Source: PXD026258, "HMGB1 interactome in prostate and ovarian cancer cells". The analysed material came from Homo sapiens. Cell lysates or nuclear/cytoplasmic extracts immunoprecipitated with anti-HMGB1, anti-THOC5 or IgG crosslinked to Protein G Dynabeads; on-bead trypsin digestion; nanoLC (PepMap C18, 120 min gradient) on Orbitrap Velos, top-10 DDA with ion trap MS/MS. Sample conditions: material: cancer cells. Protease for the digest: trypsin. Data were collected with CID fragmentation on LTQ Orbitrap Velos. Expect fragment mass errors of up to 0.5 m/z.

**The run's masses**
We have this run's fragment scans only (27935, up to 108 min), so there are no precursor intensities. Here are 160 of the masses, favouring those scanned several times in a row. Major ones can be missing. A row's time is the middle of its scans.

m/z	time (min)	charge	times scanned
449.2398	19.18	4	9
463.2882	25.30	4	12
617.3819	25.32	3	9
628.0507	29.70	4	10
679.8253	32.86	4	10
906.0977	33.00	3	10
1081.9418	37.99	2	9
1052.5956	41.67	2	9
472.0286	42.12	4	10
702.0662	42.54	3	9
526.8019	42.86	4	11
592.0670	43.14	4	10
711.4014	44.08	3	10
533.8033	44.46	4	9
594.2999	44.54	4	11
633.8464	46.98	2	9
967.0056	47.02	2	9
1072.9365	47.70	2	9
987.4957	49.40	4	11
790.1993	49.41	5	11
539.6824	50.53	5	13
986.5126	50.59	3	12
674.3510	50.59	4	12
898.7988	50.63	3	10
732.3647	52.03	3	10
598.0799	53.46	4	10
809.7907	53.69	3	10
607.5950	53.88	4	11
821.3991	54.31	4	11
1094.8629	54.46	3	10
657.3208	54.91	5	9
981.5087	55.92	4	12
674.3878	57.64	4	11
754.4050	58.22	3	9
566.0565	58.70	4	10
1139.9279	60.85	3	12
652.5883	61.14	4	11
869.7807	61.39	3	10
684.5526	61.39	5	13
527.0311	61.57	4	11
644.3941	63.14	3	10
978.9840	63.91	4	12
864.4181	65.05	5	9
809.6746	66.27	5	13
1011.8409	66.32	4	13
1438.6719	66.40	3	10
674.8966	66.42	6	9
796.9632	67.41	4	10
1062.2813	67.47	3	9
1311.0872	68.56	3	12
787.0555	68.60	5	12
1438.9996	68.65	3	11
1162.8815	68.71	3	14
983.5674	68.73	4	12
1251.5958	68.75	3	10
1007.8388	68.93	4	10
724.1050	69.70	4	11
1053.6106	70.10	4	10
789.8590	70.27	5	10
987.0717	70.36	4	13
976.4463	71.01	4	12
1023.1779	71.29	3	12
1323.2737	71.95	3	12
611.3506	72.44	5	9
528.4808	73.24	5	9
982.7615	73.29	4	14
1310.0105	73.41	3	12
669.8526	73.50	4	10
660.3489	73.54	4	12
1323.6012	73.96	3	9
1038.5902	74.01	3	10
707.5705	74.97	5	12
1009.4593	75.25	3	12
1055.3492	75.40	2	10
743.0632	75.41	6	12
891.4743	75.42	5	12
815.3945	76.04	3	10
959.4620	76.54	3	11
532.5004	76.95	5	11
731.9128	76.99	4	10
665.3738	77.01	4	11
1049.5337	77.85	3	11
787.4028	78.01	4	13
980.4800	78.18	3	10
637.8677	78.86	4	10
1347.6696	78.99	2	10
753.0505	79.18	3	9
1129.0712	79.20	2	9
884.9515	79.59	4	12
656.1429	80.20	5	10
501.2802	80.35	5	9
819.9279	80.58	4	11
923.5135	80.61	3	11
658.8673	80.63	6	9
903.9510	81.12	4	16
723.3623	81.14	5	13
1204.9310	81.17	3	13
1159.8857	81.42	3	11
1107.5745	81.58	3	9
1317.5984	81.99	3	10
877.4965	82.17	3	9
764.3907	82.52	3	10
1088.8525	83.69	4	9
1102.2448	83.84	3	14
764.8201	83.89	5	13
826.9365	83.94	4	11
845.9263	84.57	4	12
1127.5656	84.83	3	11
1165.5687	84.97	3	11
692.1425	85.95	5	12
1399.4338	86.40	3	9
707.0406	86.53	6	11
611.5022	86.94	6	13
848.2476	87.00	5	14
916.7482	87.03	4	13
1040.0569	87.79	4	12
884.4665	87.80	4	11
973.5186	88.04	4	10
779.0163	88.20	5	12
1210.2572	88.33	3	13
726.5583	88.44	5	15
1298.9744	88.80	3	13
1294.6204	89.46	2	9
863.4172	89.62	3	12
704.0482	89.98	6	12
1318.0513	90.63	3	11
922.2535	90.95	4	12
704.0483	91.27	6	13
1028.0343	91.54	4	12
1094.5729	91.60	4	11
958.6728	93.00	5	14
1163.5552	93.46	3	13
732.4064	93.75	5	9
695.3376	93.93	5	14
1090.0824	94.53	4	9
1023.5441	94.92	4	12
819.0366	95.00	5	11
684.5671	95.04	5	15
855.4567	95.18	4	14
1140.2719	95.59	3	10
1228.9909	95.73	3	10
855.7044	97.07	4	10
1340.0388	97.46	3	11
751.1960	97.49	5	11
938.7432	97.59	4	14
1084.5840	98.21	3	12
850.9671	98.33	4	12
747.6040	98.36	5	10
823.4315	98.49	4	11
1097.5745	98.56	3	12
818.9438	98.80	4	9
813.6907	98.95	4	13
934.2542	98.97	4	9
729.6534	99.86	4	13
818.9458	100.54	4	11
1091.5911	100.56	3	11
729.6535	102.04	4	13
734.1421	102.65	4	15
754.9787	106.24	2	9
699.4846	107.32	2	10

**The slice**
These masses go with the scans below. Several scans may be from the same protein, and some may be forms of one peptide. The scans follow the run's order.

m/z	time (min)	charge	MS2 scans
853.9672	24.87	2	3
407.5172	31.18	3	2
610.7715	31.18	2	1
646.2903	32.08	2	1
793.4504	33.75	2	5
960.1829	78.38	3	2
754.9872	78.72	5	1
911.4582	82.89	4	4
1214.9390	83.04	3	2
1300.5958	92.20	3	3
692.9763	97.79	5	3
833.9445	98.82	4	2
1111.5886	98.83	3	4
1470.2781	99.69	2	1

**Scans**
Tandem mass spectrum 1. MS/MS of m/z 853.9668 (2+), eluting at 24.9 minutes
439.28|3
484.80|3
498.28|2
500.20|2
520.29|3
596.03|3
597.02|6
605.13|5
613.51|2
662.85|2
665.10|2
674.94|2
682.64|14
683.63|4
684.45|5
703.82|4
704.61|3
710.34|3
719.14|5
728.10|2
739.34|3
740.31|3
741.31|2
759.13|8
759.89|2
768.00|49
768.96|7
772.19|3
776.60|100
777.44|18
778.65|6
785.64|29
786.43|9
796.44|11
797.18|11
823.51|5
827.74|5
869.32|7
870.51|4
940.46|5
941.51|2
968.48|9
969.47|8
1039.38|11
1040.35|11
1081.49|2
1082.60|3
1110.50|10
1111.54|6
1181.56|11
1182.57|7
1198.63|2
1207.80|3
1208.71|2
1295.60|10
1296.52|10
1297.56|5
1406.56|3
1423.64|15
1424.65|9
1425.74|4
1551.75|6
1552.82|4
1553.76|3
Peak labels:
ion	m/z
y7	739.34
y13²⁺	682.64
y15²⁺ +LD	796.44
b4	500.20
b7 +IAG	741.31
b8 +Q	869.32
b9 +V	968.48
b10 +A	1039.38
b11 +A	1110.50
b12 +A	1181.56
b13 +N	1295.60
b14 +K	1423.64
b15 +K	1551.75
b15²⁺	776.60
b14-NH3	1406.56
a9	940.46
a11	1082.60
b8 iso1	870.51
b11 iso1	1111.54
b12 iso1	1182.57
b13 iso1	1296.52
b14 iso1	1424.65
b15 iso1	1552.82
Top candidate: DLDRIAGQVAAANKKH
Certainty: very high

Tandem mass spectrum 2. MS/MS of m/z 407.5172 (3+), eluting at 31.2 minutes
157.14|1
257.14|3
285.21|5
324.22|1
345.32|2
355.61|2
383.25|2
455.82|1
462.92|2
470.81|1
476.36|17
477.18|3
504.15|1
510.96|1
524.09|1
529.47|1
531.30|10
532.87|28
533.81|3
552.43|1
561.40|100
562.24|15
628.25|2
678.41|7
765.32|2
Peak labels:
ion	m/z
y6	628.25
y7 +H	765.32
y7²⁺	383.25
y8²⁺ +W	476.36
y9²⁺ +I	532.87
y10²⁺ +G	561.40
b6-H2O	678.41
Top candidate: VGIWHCGSCMK
Certainty: high

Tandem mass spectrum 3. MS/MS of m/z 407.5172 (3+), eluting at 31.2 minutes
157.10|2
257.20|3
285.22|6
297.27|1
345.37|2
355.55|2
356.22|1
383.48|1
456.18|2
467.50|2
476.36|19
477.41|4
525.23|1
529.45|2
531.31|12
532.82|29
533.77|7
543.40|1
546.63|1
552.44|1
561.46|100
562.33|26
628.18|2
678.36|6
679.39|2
The same precursor as scan 2 and at about the same time. Shared peaks include that scan's y6, y8²⁺, y9²⁺ and y10²⁺.
Peak labels:
ion	m/z
y5	525.23
y6 +C	628.18
y8²⁺ +WH	476.36
y9²⁺ +I	532.82
y9³⁺	355.55
y10²⁺ +G	561.46
b6-H2O	678.36
b6-H2O iso1	679.39
Top candidate: VGIWHCGSCMK
Certainty: high

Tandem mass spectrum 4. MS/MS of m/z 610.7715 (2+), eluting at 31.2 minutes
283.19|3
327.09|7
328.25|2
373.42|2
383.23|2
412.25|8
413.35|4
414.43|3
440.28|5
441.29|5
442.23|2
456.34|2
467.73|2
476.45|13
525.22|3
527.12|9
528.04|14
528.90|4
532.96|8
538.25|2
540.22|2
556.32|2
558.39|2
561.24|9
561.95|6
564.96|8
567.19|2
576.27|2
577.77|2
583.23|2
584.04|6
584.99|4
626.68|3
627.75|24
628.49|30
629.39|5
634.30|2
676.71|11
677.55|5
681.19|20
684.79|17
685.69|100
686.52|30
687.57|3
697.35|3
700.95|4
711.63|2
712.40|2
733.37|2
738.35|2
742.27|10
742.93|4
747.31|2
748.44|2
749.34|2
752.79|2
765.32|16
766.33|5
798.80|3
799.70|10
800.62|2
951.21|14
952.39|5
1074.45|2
The same neutral mass as scan 2, in a different charge state and at about the same time. Recurring here: that scan's y6, y7, y7²⁺, y8²⁺, y9²⁺ and y10²⁺.
Peak labels:
ion	m/z
y5	525.22
y6 +C	628.49
y7 +H	765.32
y7²⁺	383.23
y8 +W	951.21
y8²⁺	476.45
y9²⁺ +I	532.96
y10²⁺ +G	561.24
b4	456.34
b10	1074.45
y7-H2O	747.31
y6 iso1	629.39
y7 iso1	766.33
y8 iso1	952.39
Top candidate: VGIWHCGSCMK
Certainty: high

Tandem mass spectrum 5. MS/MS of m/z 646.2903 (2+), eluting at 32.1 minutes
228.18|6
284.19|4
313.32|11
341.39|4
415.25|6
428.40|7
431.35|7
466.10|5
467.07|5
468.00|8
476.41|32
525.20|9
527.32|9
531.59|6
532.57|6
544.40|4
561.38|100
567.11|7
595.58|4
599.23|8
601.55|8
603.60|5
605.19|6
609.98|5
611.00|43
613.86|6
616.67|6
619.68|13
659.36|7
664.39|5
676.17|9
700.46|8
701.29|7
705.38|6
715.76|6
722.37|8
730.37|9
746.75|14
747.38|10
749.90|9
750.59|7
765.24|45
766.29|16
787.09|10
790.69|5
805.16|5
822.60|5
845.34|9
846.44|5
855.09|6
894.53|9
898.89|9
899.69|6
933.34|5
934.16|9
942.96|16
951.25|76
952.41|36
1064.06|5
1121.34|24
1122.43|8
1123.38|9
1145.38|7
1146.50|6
Against scan 2, the neutral mass is about 71.04 Da heavier. The peaks in common include scan 2's y7, y8²⁺ and y10²⁺.
Peak labels:
ion	m/z
y4	468.00
y5 +G	525.20
y7 +HC	765.24
y8 +W	951.25
y8²⁺	476.41
y10 +GI	1121.34
y10²⁺	561.38
y11²⁺ +V	611.00
b3 +AVG	228.18
b5 +IW	527.32
b6 +H	664.39
b11	1145.38
y7-H2O	747.38
y8-H2O	933.34
a4	313.32
y7 iso1	766.29
y8 iso1	952.41
y10 iso1	1122.43
b11 iso1	1146.50
Top candidate: AVGIWHCGSCMK
Certainty: high

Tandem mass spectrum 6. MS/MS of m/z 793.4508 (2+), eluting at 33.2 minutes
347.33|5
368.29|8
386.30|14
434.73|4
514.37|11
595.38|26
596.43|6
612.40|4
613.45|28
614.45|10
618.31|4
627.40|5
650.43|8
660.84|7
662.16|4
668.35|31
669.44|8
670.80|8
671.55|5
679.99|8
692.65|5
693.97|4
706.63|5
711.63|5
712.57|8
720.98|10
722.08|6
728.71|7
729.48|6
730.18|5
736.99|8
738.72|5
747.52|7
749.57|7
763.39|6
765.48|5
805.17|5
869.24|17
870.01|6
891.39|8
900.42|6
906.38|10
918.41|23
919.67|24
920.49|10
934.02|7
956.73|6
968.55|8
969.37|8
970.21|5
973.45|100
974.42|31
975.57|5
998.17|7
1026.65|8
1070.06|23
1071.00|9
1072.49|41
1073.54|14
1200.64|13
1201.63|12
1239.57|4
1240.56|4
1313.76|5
Peak labels:
ion	m/z
y3 +TVK	347.33
y6 +WVD	747.52
y8 +PE	973.45
y9 +V	1072.49
y10 +K	1200.64
y11 +L	1313.76
b4	386.30
b5 +K	514.37
b6 +V	613.45
b11	1239.57
b4-H2O	368.29
b6-H2O	595.38
b6 iso1	614.45
y8 iso1	974.42
y9 iso1	1073.54
y10 iso1	1201.63
Top candidate: SGKLKVPEWVDTVK
Certainty: very high

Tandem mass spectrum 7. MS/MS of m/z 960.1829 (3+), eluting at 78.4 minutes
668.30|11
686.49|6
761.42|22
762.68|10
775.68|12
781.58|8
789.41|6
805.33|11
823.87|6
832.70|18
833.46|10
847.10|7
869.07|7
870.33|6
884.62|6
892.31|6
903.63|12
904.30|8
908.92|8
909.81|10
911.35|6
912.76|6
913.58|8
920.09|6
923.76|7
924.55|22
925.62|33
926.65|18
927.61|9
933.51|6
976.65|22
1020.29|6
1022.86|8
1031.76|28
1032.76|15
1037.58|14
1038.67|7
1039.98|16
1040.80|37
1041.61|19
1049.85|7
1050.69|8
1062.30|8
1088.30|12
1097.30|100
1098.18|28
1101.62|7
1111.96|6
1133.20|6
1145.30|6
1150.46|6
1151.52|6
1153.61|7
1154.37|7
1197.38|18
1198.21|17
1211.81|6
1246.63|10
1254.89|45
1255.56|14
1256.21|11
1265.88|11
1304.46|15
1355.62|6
Peak labels:
ion	m/z
y6	761.42
y7 +Y	924.55
y8 +I	1037.58
y13²⁺	775.68
y16²⁺ +DDA	925.62
y17²⁺ +T	976.65
y18²⁺ +Q	1040.80
y19²⁺ +L	1097.30
y20²⁺ +I	1153.61
y21²⁺ +S	1197.38
y22²⁺ +D	1254.89
y23²⁺ +V	1304.46
y24³⁺ +T	903.63
b7	686.49
b7-H2O or y11²⁺	668.30
y8 iso1	1038.67
Top candidate: GLTVDSILQTDDATLGKLIYPVGFWR
Certainty: very high

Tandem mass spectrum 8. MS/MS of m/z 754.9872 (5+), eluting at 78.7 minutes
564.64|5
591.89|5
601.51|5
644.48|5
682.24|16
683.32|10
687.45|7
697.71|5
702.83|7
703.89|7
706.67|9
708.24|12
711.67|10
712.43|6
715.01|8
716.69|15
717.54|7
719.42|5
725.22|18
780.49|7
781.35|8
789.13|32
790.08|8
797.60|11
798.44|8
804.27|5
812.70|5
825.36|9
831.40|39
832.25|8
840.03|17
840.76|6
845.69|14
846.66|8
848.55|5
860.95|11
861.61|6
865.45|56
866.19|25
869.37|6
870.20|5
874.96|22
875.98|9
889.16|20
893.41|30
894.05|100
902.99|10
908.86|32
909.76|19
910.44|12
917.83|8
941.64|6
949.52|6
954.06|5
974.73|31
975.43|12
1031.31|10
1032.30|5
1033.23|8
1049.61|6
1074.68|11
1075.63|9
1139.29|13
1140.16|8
Peak labels:
ion	m/z
y13²⁺	789.13
y14²⁺ +I	845.69
y16²⁺ +EE	974.73
y17²⁺ +L	1031.31
y18²⁺ +S	1074.68
y19²⁺ +E	1139.29
y20³⁺ +L	797.60
y21³⁺ +T	831.40
y22³⁺ +M	874.96
y23³⁺ +T	908.86
b9	949.52
Top candidate: SLITSDKGFVTMTLESLEEIQDVSCAWKELNRK
Certainty: high

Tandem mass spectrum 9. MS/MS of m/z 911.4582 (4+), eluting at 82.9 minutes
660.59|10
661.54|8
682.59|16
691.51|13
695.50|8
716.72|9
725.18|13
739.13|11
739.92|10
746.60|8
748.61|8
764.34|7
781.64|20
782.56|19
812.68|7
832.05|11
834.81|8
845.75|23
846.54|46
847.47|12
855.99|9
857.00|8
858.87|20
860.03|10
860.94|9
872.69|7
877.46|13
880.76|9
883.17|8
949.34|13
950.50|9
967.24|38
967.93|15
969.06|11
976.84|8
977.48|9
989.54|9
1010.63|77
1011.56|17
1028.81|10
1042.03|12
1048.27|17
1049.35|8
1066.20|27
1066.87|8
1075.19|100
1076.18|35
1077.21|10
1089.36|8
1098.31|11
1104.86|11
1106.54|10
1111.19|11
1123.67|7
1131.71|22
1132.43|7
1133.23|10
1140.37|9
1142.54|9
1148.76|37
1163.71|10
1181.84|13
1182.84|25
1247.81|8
Against scan 8, this peptide measures about 128.10 Da lighter. The peaks in common include scan 8's b9. Shifted by that mass, divided by the ion's charge: that scan's y17²⁺ to 967.24 (y16²⁺ here), y18²⁺ to 1010.63 (y17²⁺ here), y19²⁺ to 1075.19 (y18²⁺ here).
Peak labels:
ion	m/z
y9	1106.54
y16²⁺	967.24
y17²⁺ +S	1010.63
y18²⁺ +E	1075.19
y19²⁺ +L	1131.71
y21²⁺ +MT	1247.81
b9	949.34
b13²⁺	691.51
b16²⁺ +LES	855.99
b18²⁺ +LE	976.84
b11-NH3	1132.43
b9 iso1	950.50
Top candidate: SLITSDKGFVTMTLESLEEIQDVSCAWKELNR
Certainty: high

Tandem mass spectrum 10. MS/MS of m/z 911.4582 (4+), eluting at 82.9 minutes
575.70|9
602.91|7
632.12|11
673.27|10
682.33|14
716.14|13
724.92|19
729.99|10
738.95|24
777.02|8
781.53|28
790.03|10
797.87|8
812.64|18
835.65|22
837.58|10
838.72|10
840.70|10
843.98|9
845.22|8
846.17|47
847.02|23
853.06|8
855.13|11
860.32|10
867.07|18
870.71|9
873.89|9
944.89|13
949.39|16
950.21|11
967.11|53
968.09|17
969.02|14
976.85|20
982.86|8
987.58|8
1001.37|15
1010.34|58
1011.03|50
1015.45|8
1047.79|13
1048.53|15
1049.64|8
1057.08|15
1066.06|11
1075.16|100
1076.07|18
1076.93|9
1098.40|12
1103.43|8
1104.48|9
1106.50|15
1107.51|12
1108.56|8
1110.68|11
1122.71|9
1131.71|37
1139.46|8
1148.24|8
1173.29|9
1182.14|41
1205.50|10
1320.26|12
The same precursor as scan 9 and at about the same time. Shared peaks include that scan's b9, y9, y16²⁺, y17²⁺, y18²⁺ and y19²⁺.
Peak labels:
ion	m/z
y9	1106.50
y10 +V	1205.50
y12²⁺ +QD	724.92
y13²⁺ +I	781.53
y14²⁺ +E	846.17
y16²⁺ +LE	967.11
y17²⁺ +S	1010.34
y18²⁺ +E	1075.16
y19²⁺ +L	1131.71
y20²⁺ +T	1182.14
b9	949.39
b10 +V	1048.53
b15²⁺	812.64
b9 iso1	950.21
b10 iso1	1049.64
y9 iso1	1107.51
Top candidate: SLITSDKGFVTMTLESLEEIQDVSCAWKELNR
Certainty: high

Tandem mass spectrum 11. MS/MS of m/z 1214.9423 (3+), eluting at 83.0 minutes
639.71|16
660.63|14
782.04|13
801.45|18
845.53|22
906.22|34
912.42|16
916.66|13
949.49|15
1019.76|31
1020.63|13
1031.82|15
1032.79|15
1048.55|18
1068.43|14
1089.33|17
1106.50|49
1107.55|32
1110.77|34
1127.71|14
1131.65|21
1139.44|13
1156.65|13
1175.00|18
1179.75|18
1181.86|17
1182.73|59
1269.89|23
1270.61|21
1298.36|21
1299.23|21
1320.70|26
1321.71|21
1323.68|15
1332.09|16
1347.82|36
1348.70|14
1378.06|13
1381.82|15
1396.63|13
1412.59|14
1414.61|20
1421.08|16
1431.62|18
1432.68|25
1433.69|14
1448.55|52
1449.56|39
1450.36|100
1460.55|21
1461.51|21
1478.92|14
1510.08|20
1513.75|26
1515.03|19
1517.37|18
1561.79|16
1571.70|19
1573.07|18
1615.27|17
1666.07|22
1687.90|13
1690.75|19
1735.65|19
Same neutral mass as scan 10, at another charge and at about the same time. Shared peaks include scan 10's b9, b10 and y9.
Peak labels:
ion	m/z
y6	845.53
y7 +A	916.66
y8 +C	1019.76
y9 +S	1106.50
y11 +DV	1320.70
y12 +Q	1448.55
y13 +I	1561.79
y14 +E	1690.75
y22²⁺	1298.36
y23²⁺ +V	1347.82
y26²⁺ +KGF	1513.75
y27²⁺ +D	1571.70
y28²⁺ +S	1615.27
y29³⁺ +T	1110.77
b9	949.49
b10 +V	1048.55
b13 +TMT	1381.82
b17²⁺	912.42
y12-NH3	1431.62
y19²⁺ or b11-H2O	1131.65
y8 iso1	1020.63
y9 iso1	1107.55
y11 iso1	1321.71
y12 iso1	1449.56
Top candidate: SLITSDKGFVTMTLESLEEIQDVSCAWKELNR
Certainty: high

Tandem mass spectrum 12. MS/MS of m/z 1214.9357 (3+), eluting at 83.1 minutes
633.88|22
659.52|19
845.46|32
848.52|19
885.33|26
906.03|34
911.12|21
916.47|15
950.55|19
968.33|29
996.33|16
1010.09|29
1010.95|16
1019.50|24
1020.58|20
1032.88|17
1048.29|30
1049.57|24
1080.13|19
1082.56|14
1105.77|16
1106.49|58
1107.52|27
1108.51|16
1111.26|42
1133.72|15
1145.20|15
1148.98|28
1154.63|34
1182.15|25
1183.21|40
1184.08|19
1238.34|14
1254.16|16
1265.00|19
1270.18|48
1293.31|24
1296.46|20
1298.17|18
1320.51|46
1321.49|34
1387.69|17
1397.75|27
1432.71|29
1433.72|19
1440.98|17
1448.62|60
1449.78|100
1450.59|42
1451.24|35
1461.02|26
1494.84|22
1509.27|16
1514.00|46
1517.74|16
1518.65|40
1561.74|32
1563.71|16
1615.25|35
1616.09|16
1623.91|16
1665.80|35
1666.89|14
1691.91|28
The same precursor as scan 11 and at about the same time. The peaks in common include scan 11's y8, y9, y11, y12, y13, y22²⁺, y26²⁺ and y28²⁺.
Peak labels:
ion	m/z
y6	845.46
y7 +A	916.47
y8 +C	1019.50
y9 +S	1106.49
y11 +DV	1320.51
y12 +Q	1448.62
y13 +I	1561.74
y20²⁺	1182.15
y22²⁺ +TM	1298.17
y25²⁺ +GFV	1449.78
y26²⁺ +K	1514.00
y28²⁺ +SD	1615.25
y29²⁺ +T	1665.80
b14	1494.84
b15 +E	1623.91
y8 iso1	1020.58
y9 iso1	1107.52
y11 iso1	1321.49
Top candidate: SLITSDKGFVTMTLESLEEIQDVSCAWKELNR
Certainty: high

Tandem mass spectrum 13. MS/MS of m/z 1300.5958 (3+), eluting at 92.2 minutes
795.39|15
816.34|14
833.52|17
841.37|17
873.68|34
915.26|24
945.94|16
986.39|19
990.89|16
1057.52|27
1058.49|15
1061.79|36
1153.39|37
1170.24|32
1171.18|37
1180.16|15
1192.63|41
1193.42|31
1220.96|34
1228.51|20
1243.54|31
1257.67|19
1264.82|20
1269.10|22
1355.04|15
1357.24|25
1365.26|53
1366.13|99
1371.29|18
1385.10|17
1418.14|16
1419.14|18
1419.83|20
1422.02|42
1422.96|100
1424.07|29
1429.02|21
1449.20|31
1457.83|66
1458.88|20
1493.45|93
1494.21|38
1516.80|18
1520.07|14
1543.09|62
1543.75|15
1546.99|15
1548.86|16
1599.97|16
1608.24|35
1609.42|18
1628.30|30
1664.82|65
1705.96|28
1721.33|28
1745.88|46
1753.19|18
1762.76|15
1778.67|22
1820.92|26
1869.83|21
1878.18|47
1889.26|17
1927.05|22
Peak labels:
ion	m/z
y7	833.52
y10 +EDD	1192.63
y15	1745.88
y15²⁺	873.68
y18²⁺ +FDD	1061.79
y24²⁺	1422.02
y25²⁺ +A	1457.83
y26²⁺ +A	1493.45
y27²⁺ +V	1543.09
y31²⁺	1762.76
b7	816.34
b9 +VA	986.39
b10 +A	1057.52
b24²⁺	1355.04
b25²⁺ +E	1419.14
y13-NH3	1516.80
a12	1257.67
b10 iso1	1058.49
Top candidate: LDFDPDIVAALDDDFDFDDPDN[Deamidated]LLEDDFILQANK
Certainty: moderate

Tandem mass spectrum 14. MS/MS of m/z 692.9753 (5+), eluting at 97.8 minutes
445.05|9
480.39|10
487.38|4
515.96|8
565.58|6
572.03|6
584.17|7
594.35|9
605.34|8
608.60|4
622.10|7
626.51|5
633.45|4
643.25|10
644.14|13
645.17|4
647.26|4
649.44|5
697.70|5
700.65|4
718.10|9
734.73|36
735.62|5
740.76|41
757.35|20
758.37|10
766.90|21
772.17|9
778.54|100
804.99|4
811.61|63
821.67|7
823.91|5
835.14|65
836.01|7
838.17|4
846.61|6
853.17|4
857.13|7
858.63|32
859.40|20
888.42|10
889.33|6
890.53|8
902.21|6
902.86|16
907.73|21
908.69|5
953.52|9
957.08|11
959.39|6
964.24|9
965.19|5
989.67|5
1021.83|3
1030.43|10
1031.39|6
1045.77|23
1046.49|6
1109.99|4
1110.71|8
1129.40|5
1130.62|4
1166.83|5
Peak labels:
ion	m/z
y12²⁺	644.14
y16²⁺	857.13
y17²⁺ +T	907.73
y17³⁺	605.34
y18²⁺ +L	964.24
y20²⁺ +EY	1109.99
y20³⁺	740.76
y21²⁺ +L	1166.83
y21³⁺	778.54
y23³⁺ +AV	835.14
y24³⁺ +A	858.63
b7	594.35
b8 +Y	757.35
b9 +M	888.42
b10 +A	959.39
b10²⁺	480.39
b11 +A	1030.43
b11²⁺	515.96
y18³⁺ or y5-NH3	643.25
y19²⁺ or y29³⁺	1045.77
b8 iso1	758.37
b9 iso1	889.33
b11 iso1	1031.39
Top candidate: IGVGAPVYMAAVLEYLTAEILELAGNAARDNKK
Certainty: very high

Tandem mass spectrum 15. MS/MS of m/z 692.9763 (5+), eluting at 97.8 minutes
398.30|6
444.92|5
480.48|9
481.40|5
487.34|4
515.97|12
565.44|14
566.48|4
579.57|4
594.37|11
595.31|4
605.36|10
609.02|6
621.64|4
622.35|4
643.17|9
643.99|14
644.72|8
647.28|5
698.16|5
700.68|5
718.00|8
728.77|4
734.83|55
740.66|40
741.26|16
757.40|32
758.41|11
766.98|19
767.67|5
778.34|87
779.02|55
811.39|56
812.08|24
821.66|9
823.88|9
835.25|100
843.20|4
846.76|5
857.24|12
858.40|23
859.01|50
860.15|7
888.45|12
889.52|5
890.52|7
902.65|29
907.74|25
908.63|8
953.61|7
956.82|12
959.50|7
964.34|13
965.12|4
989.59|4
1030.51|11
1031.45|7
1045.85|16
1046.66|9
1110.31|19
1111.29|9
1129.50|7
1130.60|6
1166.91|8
The same precursor as scan 14 and at about the same time. The peaks in common include scan 14's y16²⁺, y17²⁺, y18²⁺, y20²⁺, y20³⁺, y21²⁺, y21³⁺ and y23³⁺.
Peak labels:
ion	m/z
y12²⁺	643.99
y15²⁺ +EIL	821.66
y16²⁺ +A	857.24
y17²⁺ +T	907.74
y18²⁺ +L	964.34
y20²⁺ +EY	1110.31
y20³⁺	740.66
y21²⁺ +L	1166.91
y21³⁺	778.34
y22³⁺ +V	811.39
y23³⁺ +A	835.25
y26³⁺ +YMA	956.82
b5	398.30
b7 +PV	594.37
b8 +Y	757.40
b9 +M	888.45
b10 +A	959.50
b10²⁺	480.48
b11 +A	1030.51
b11²⁺	515.97
b12 +V	1129.50
y19²⁺ or y29³⁺	1045.85
b7 iso1	595.31
b8 iso1	758.41
b9 iso1	889.52
b11 iso1	1031.45
b12 iso1	1130.60
Top candidate: IGVGAPVYMAAVLEYLTAEILELAGNAARDNKK
Certainty: very high

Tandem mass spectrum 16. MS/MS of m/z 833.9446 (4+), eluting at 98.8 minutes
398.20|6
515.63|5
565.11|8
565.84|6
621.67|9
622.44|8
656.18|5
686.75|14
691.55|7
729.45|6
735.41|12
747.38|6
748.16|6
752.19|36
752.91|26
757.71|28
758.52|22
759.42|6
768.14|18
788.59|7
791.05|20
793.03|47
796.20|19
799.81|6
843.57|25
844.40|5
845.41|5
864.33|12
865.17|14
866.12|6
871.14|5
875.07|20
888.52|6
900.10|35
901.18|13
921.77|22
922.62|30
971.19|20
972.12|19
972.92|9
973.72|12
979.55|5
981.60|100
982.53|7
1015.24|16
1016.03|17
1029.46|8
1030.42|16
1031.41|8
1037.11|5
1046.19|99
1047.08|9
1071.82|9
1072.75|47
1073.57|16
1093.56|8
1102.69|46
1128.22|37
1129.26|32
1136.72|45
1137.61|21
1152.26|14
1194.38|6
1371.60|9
Against scan 14, the neutral mass is about 128.09 Da lighter. The peaks in common include that scan's b9 and b11. Moved by the same mass, divided by the ion's charge: scan 14's y16²⁺ to 793.03 (y15²⁺ here), y17²⁺ to 843.57 (y16²⁺ here), y18²⁺ to 900.10 (y17²⁺ here), y20²⁺ to 1046.19 (y19²⁺ here), y21²⁺ to 1102.69 (y20²⁺ here).
Peak labels:
ion	m/z
y7	788.59
y8 +G	845.41
y10 +LA	1029.46
y15²⁺	793.03
y16²⁺ +T	843.57
y17²⁺ +L	900.10
y18²⁺ +Y	981.60
y19²⁺ +E	1046.19
y20²⁺ +L	1102.69
y20³⁺	735.41
y21²⁺ +V	1152.26
b5	398.20
b9	888.52
b11 +AA	1030.42
b14 +VLE	1371.60
b15²⁺ +Y	768.14
b17²⁺ +LT	875.07
y19-H2O²⁺	1037.11
y20-H2O²⁺	1093.56
y14²⁺ or b8	757.71
b11 iso1	1031.41
Top candidate: IGVGAPVYMAAVLEYLTAEILELAGNAARDNK
Certainty: high

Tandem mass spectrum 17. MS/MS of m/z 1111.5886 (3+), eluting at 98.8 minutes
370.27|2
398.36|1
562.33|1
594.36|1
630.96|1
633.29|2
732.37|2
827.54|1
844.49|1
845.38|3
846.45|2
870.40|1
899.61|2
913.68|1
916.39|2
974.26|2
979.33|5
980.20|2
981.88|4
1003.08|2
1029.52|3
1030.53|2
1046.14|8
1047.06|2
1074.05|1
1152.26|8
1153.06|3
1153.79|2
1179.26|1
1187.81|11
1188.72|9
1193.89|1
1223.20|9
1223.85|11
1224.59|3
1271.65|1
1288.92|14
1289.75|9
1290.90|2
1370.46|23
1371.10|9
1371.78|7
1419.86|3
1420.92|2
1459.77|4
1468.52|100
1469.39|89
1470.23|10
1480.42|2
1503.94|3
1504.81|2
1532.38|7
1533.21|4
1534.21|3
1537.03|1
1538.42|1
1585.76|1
Same neutral mass as scan 16, in a different charge state and at about the same time. Shared peaks include scan 16's b14, y8, y10, y18²⁺, y19²⁺ and y21²⁺.
Peak labels:
ion	m/z
y8	845.38
y9 +A	916.39
y10 +L	1029.52
y18²⁺	981.88
y19²⁺ +E	1046.14
y21²⁺ +VL	1152.26
y22²⁺ +A	1187.81
y23²⁺ +A	1223.20
y24²⁺ +M	1288.92
y25²⁺ +Y	1370.46
y26²⁺ +V	1419.86
y27²⁺ +P	1468.52
y27³⁺	979.33
y28²⁺ +A	1503.94
y29²⁺ +G	1532.38
b14	1371.78
b13-H2O	1224.59
y8 iso1	846.45
Top candidate: IGVGAPVYMAAVLEYLTAEILELAGNAARDNK
Certainty: very high

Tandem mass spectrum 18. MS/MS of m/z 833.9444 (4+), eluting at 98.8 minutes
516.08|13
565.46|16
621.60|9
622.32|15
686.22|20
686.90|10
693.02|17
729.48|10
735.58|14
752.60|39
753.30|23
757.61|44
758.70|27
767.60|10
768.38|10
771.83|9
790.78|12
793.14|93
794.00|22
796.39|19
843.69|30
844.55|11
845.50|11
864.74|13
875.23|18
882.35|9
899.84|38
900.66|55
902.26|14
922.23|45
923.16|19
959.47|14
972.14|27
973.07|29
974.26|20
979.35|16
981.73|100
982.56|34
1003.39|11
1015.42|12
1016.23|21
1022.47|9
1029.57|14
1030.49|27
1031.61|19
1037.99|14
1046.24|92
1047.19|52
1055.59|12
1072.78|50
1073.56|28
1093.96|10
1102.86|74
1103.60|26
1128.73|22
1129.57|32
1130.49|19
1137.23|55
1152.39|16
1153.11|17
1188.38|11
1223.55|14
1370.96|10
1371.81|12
The same precursor as scan 16 and at about the same time. Shared peaks include that scan's y10, y15²⁺, y16²⁺, y17²⁺, y18²⁺, y19²⁺, y20²⁺ and y20³⁺.
Peak labels:
ion	m/z
y8	845.50
y10 +LA	1029.57
y13²⁺ +ILE	693.02
y15²⁺ +AE	793.14
y16²⁺ +T	843.69
y17²⁺ +L	899.84
y18²⁺ +Y	981.73
y19²⁺ +E	1046.24
y20²⁺ +L	1102.86
y20³⁺	735.58
y23²⁺ +AAV	1223.55
y27³⁺	979.35
b10	959.47
b11 +A	1030.49
b12 +V	1129.57
b14 +LE	1371.81
b17²⁺ +YLT	875.23
y14²⁺ or b8	757.61
y21²⁺ or b22²⁺	1152.39
b12 iso1	1130.49
Top candidate: IGVGAPVYMAAVLEYLTAEILELAGNAARDNK
Certainty: high

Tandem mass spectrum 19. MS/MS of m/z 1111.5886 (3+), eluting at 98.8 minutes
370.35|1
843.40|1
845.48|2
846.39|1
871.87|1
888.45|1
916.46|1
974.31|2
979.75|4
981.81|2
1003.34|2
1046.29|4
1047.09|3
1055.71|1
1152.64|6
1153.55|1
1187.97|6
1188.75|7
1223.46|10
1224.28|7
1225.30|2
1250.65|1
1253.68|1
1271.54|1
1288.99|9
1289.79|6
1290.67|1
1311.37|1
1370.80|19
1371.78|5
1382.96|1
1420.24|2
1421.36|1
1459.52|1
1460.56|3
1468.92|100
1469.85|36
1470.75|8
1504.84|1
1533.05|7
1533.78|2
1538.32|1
Same precursor as scan 17 and at about the same time. The peaks in common include scan 17's y19²⁺, y22²⁺, y23²⁺ and y24²⁺.
Peak labels:
ion	m/z
y19²⁺	1046.29
y22²⁺ +AVL	1187.97
y23²⁺ +A	1223.46
y24²⁺ +M	1288.99
Top candidate: IGVGAPVYMAAVLEYLTAEILELAGNAARDNK
Certainty: high

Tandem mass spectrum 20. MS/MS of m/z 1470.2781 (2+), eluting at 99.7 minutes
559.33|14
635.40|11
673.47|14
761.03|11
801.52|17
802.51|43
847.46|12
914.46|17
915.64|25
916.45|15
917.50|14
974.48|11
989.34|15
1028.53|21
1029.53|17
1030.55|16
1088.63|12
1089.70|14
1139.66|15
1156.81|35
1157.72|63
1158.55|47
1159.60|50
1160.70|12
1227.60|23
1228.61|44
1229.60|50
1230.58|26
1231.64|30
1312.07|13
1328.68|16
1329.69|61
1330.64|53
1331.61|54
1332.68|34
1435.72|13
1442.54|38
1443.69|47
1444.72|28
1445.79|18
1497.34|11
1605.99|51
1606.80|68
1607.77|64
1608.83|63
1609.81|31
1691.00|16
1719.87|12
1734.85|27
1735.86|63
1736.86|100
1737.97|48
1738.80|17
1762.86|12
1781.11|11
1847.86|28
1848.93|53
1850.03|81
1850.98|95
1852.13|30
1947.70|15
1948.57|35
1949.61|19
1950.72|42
Peak labels: nothing assigned
Top candidate: unknown

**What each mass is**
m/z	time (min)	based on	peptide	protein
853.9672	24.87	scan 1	DLDRIAGQVAAANKKH	RPS19
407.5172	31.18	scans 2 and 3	VGIWHCGSCMK	RPL37A
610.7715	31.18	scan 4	VGIWHCGSCMK	RPL37A
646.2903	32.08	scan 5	AVGIWHCGSCMK	RPL37A
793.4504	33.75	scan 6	SGKLKVPEWVDTVK	RPS19
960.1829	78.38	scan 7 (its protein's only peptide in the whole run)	GLTVDSILQTDDATLGKLIYPVGFWR	NTHL1 (rests on one peptide)
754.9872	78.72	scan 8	SLITSDKGFVTMTLESLEEIQDVSCAWKELNRK	DDX50
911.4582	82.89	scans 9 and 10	SLITSDKGFVTMTLESLEEIQDVSCAWKELNR	DDX50
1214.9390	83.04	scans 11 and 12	SLITSDKGFVTMTLESLEEIQDVSCAWKELNR	DDX50
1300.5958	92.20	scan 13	LDFDPDIVAALDDDFDFDDPDN[Deamidated]LLEDDFILQANK (uncertain)	LTV1, if the peptide is right
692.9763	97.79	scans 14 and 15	IGVGAPVYMAAVLEYLTAEILELAGNAARDNKK	MACROH2A1
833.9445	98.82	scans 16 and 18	IGVGAPVYMAAVLEYLTAEILELAGNAARDNK	MACROH2A1
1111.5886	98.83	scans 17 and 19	IGVGAPVYMAAVLEYLTAEILELAGNAARDNK	MACROH2A1
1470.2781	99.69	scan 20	no label	-

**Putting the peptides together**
- Scans 1 and 6: 2 peptides of Small ribosomal subunit protein eS19 (RPS19, P39019). These scans cover residues 25-38 and 130-145 of its 145 residues.
- Scans 2, 3, 4 and 5: 2 peptides of Large ribosomal subunit protein eL43 (RPL37A, P61513). These scans cover residues 51-62 of its 92 residues.
- Scans 8, 9, 10, 11 and 12: 2 peptides of ATP-dependent RNA helicase DDX50 (DDX50, Q9BQ39). These scans cover residues 579-611 of its 737 residues.
- Scans 14, 15, 16, 17, 18 and 19: 2 peptides of Core histone macro-H2A.1 (MACROH2A1, O75367). These scans cover residues 41-73 of its 369 residues.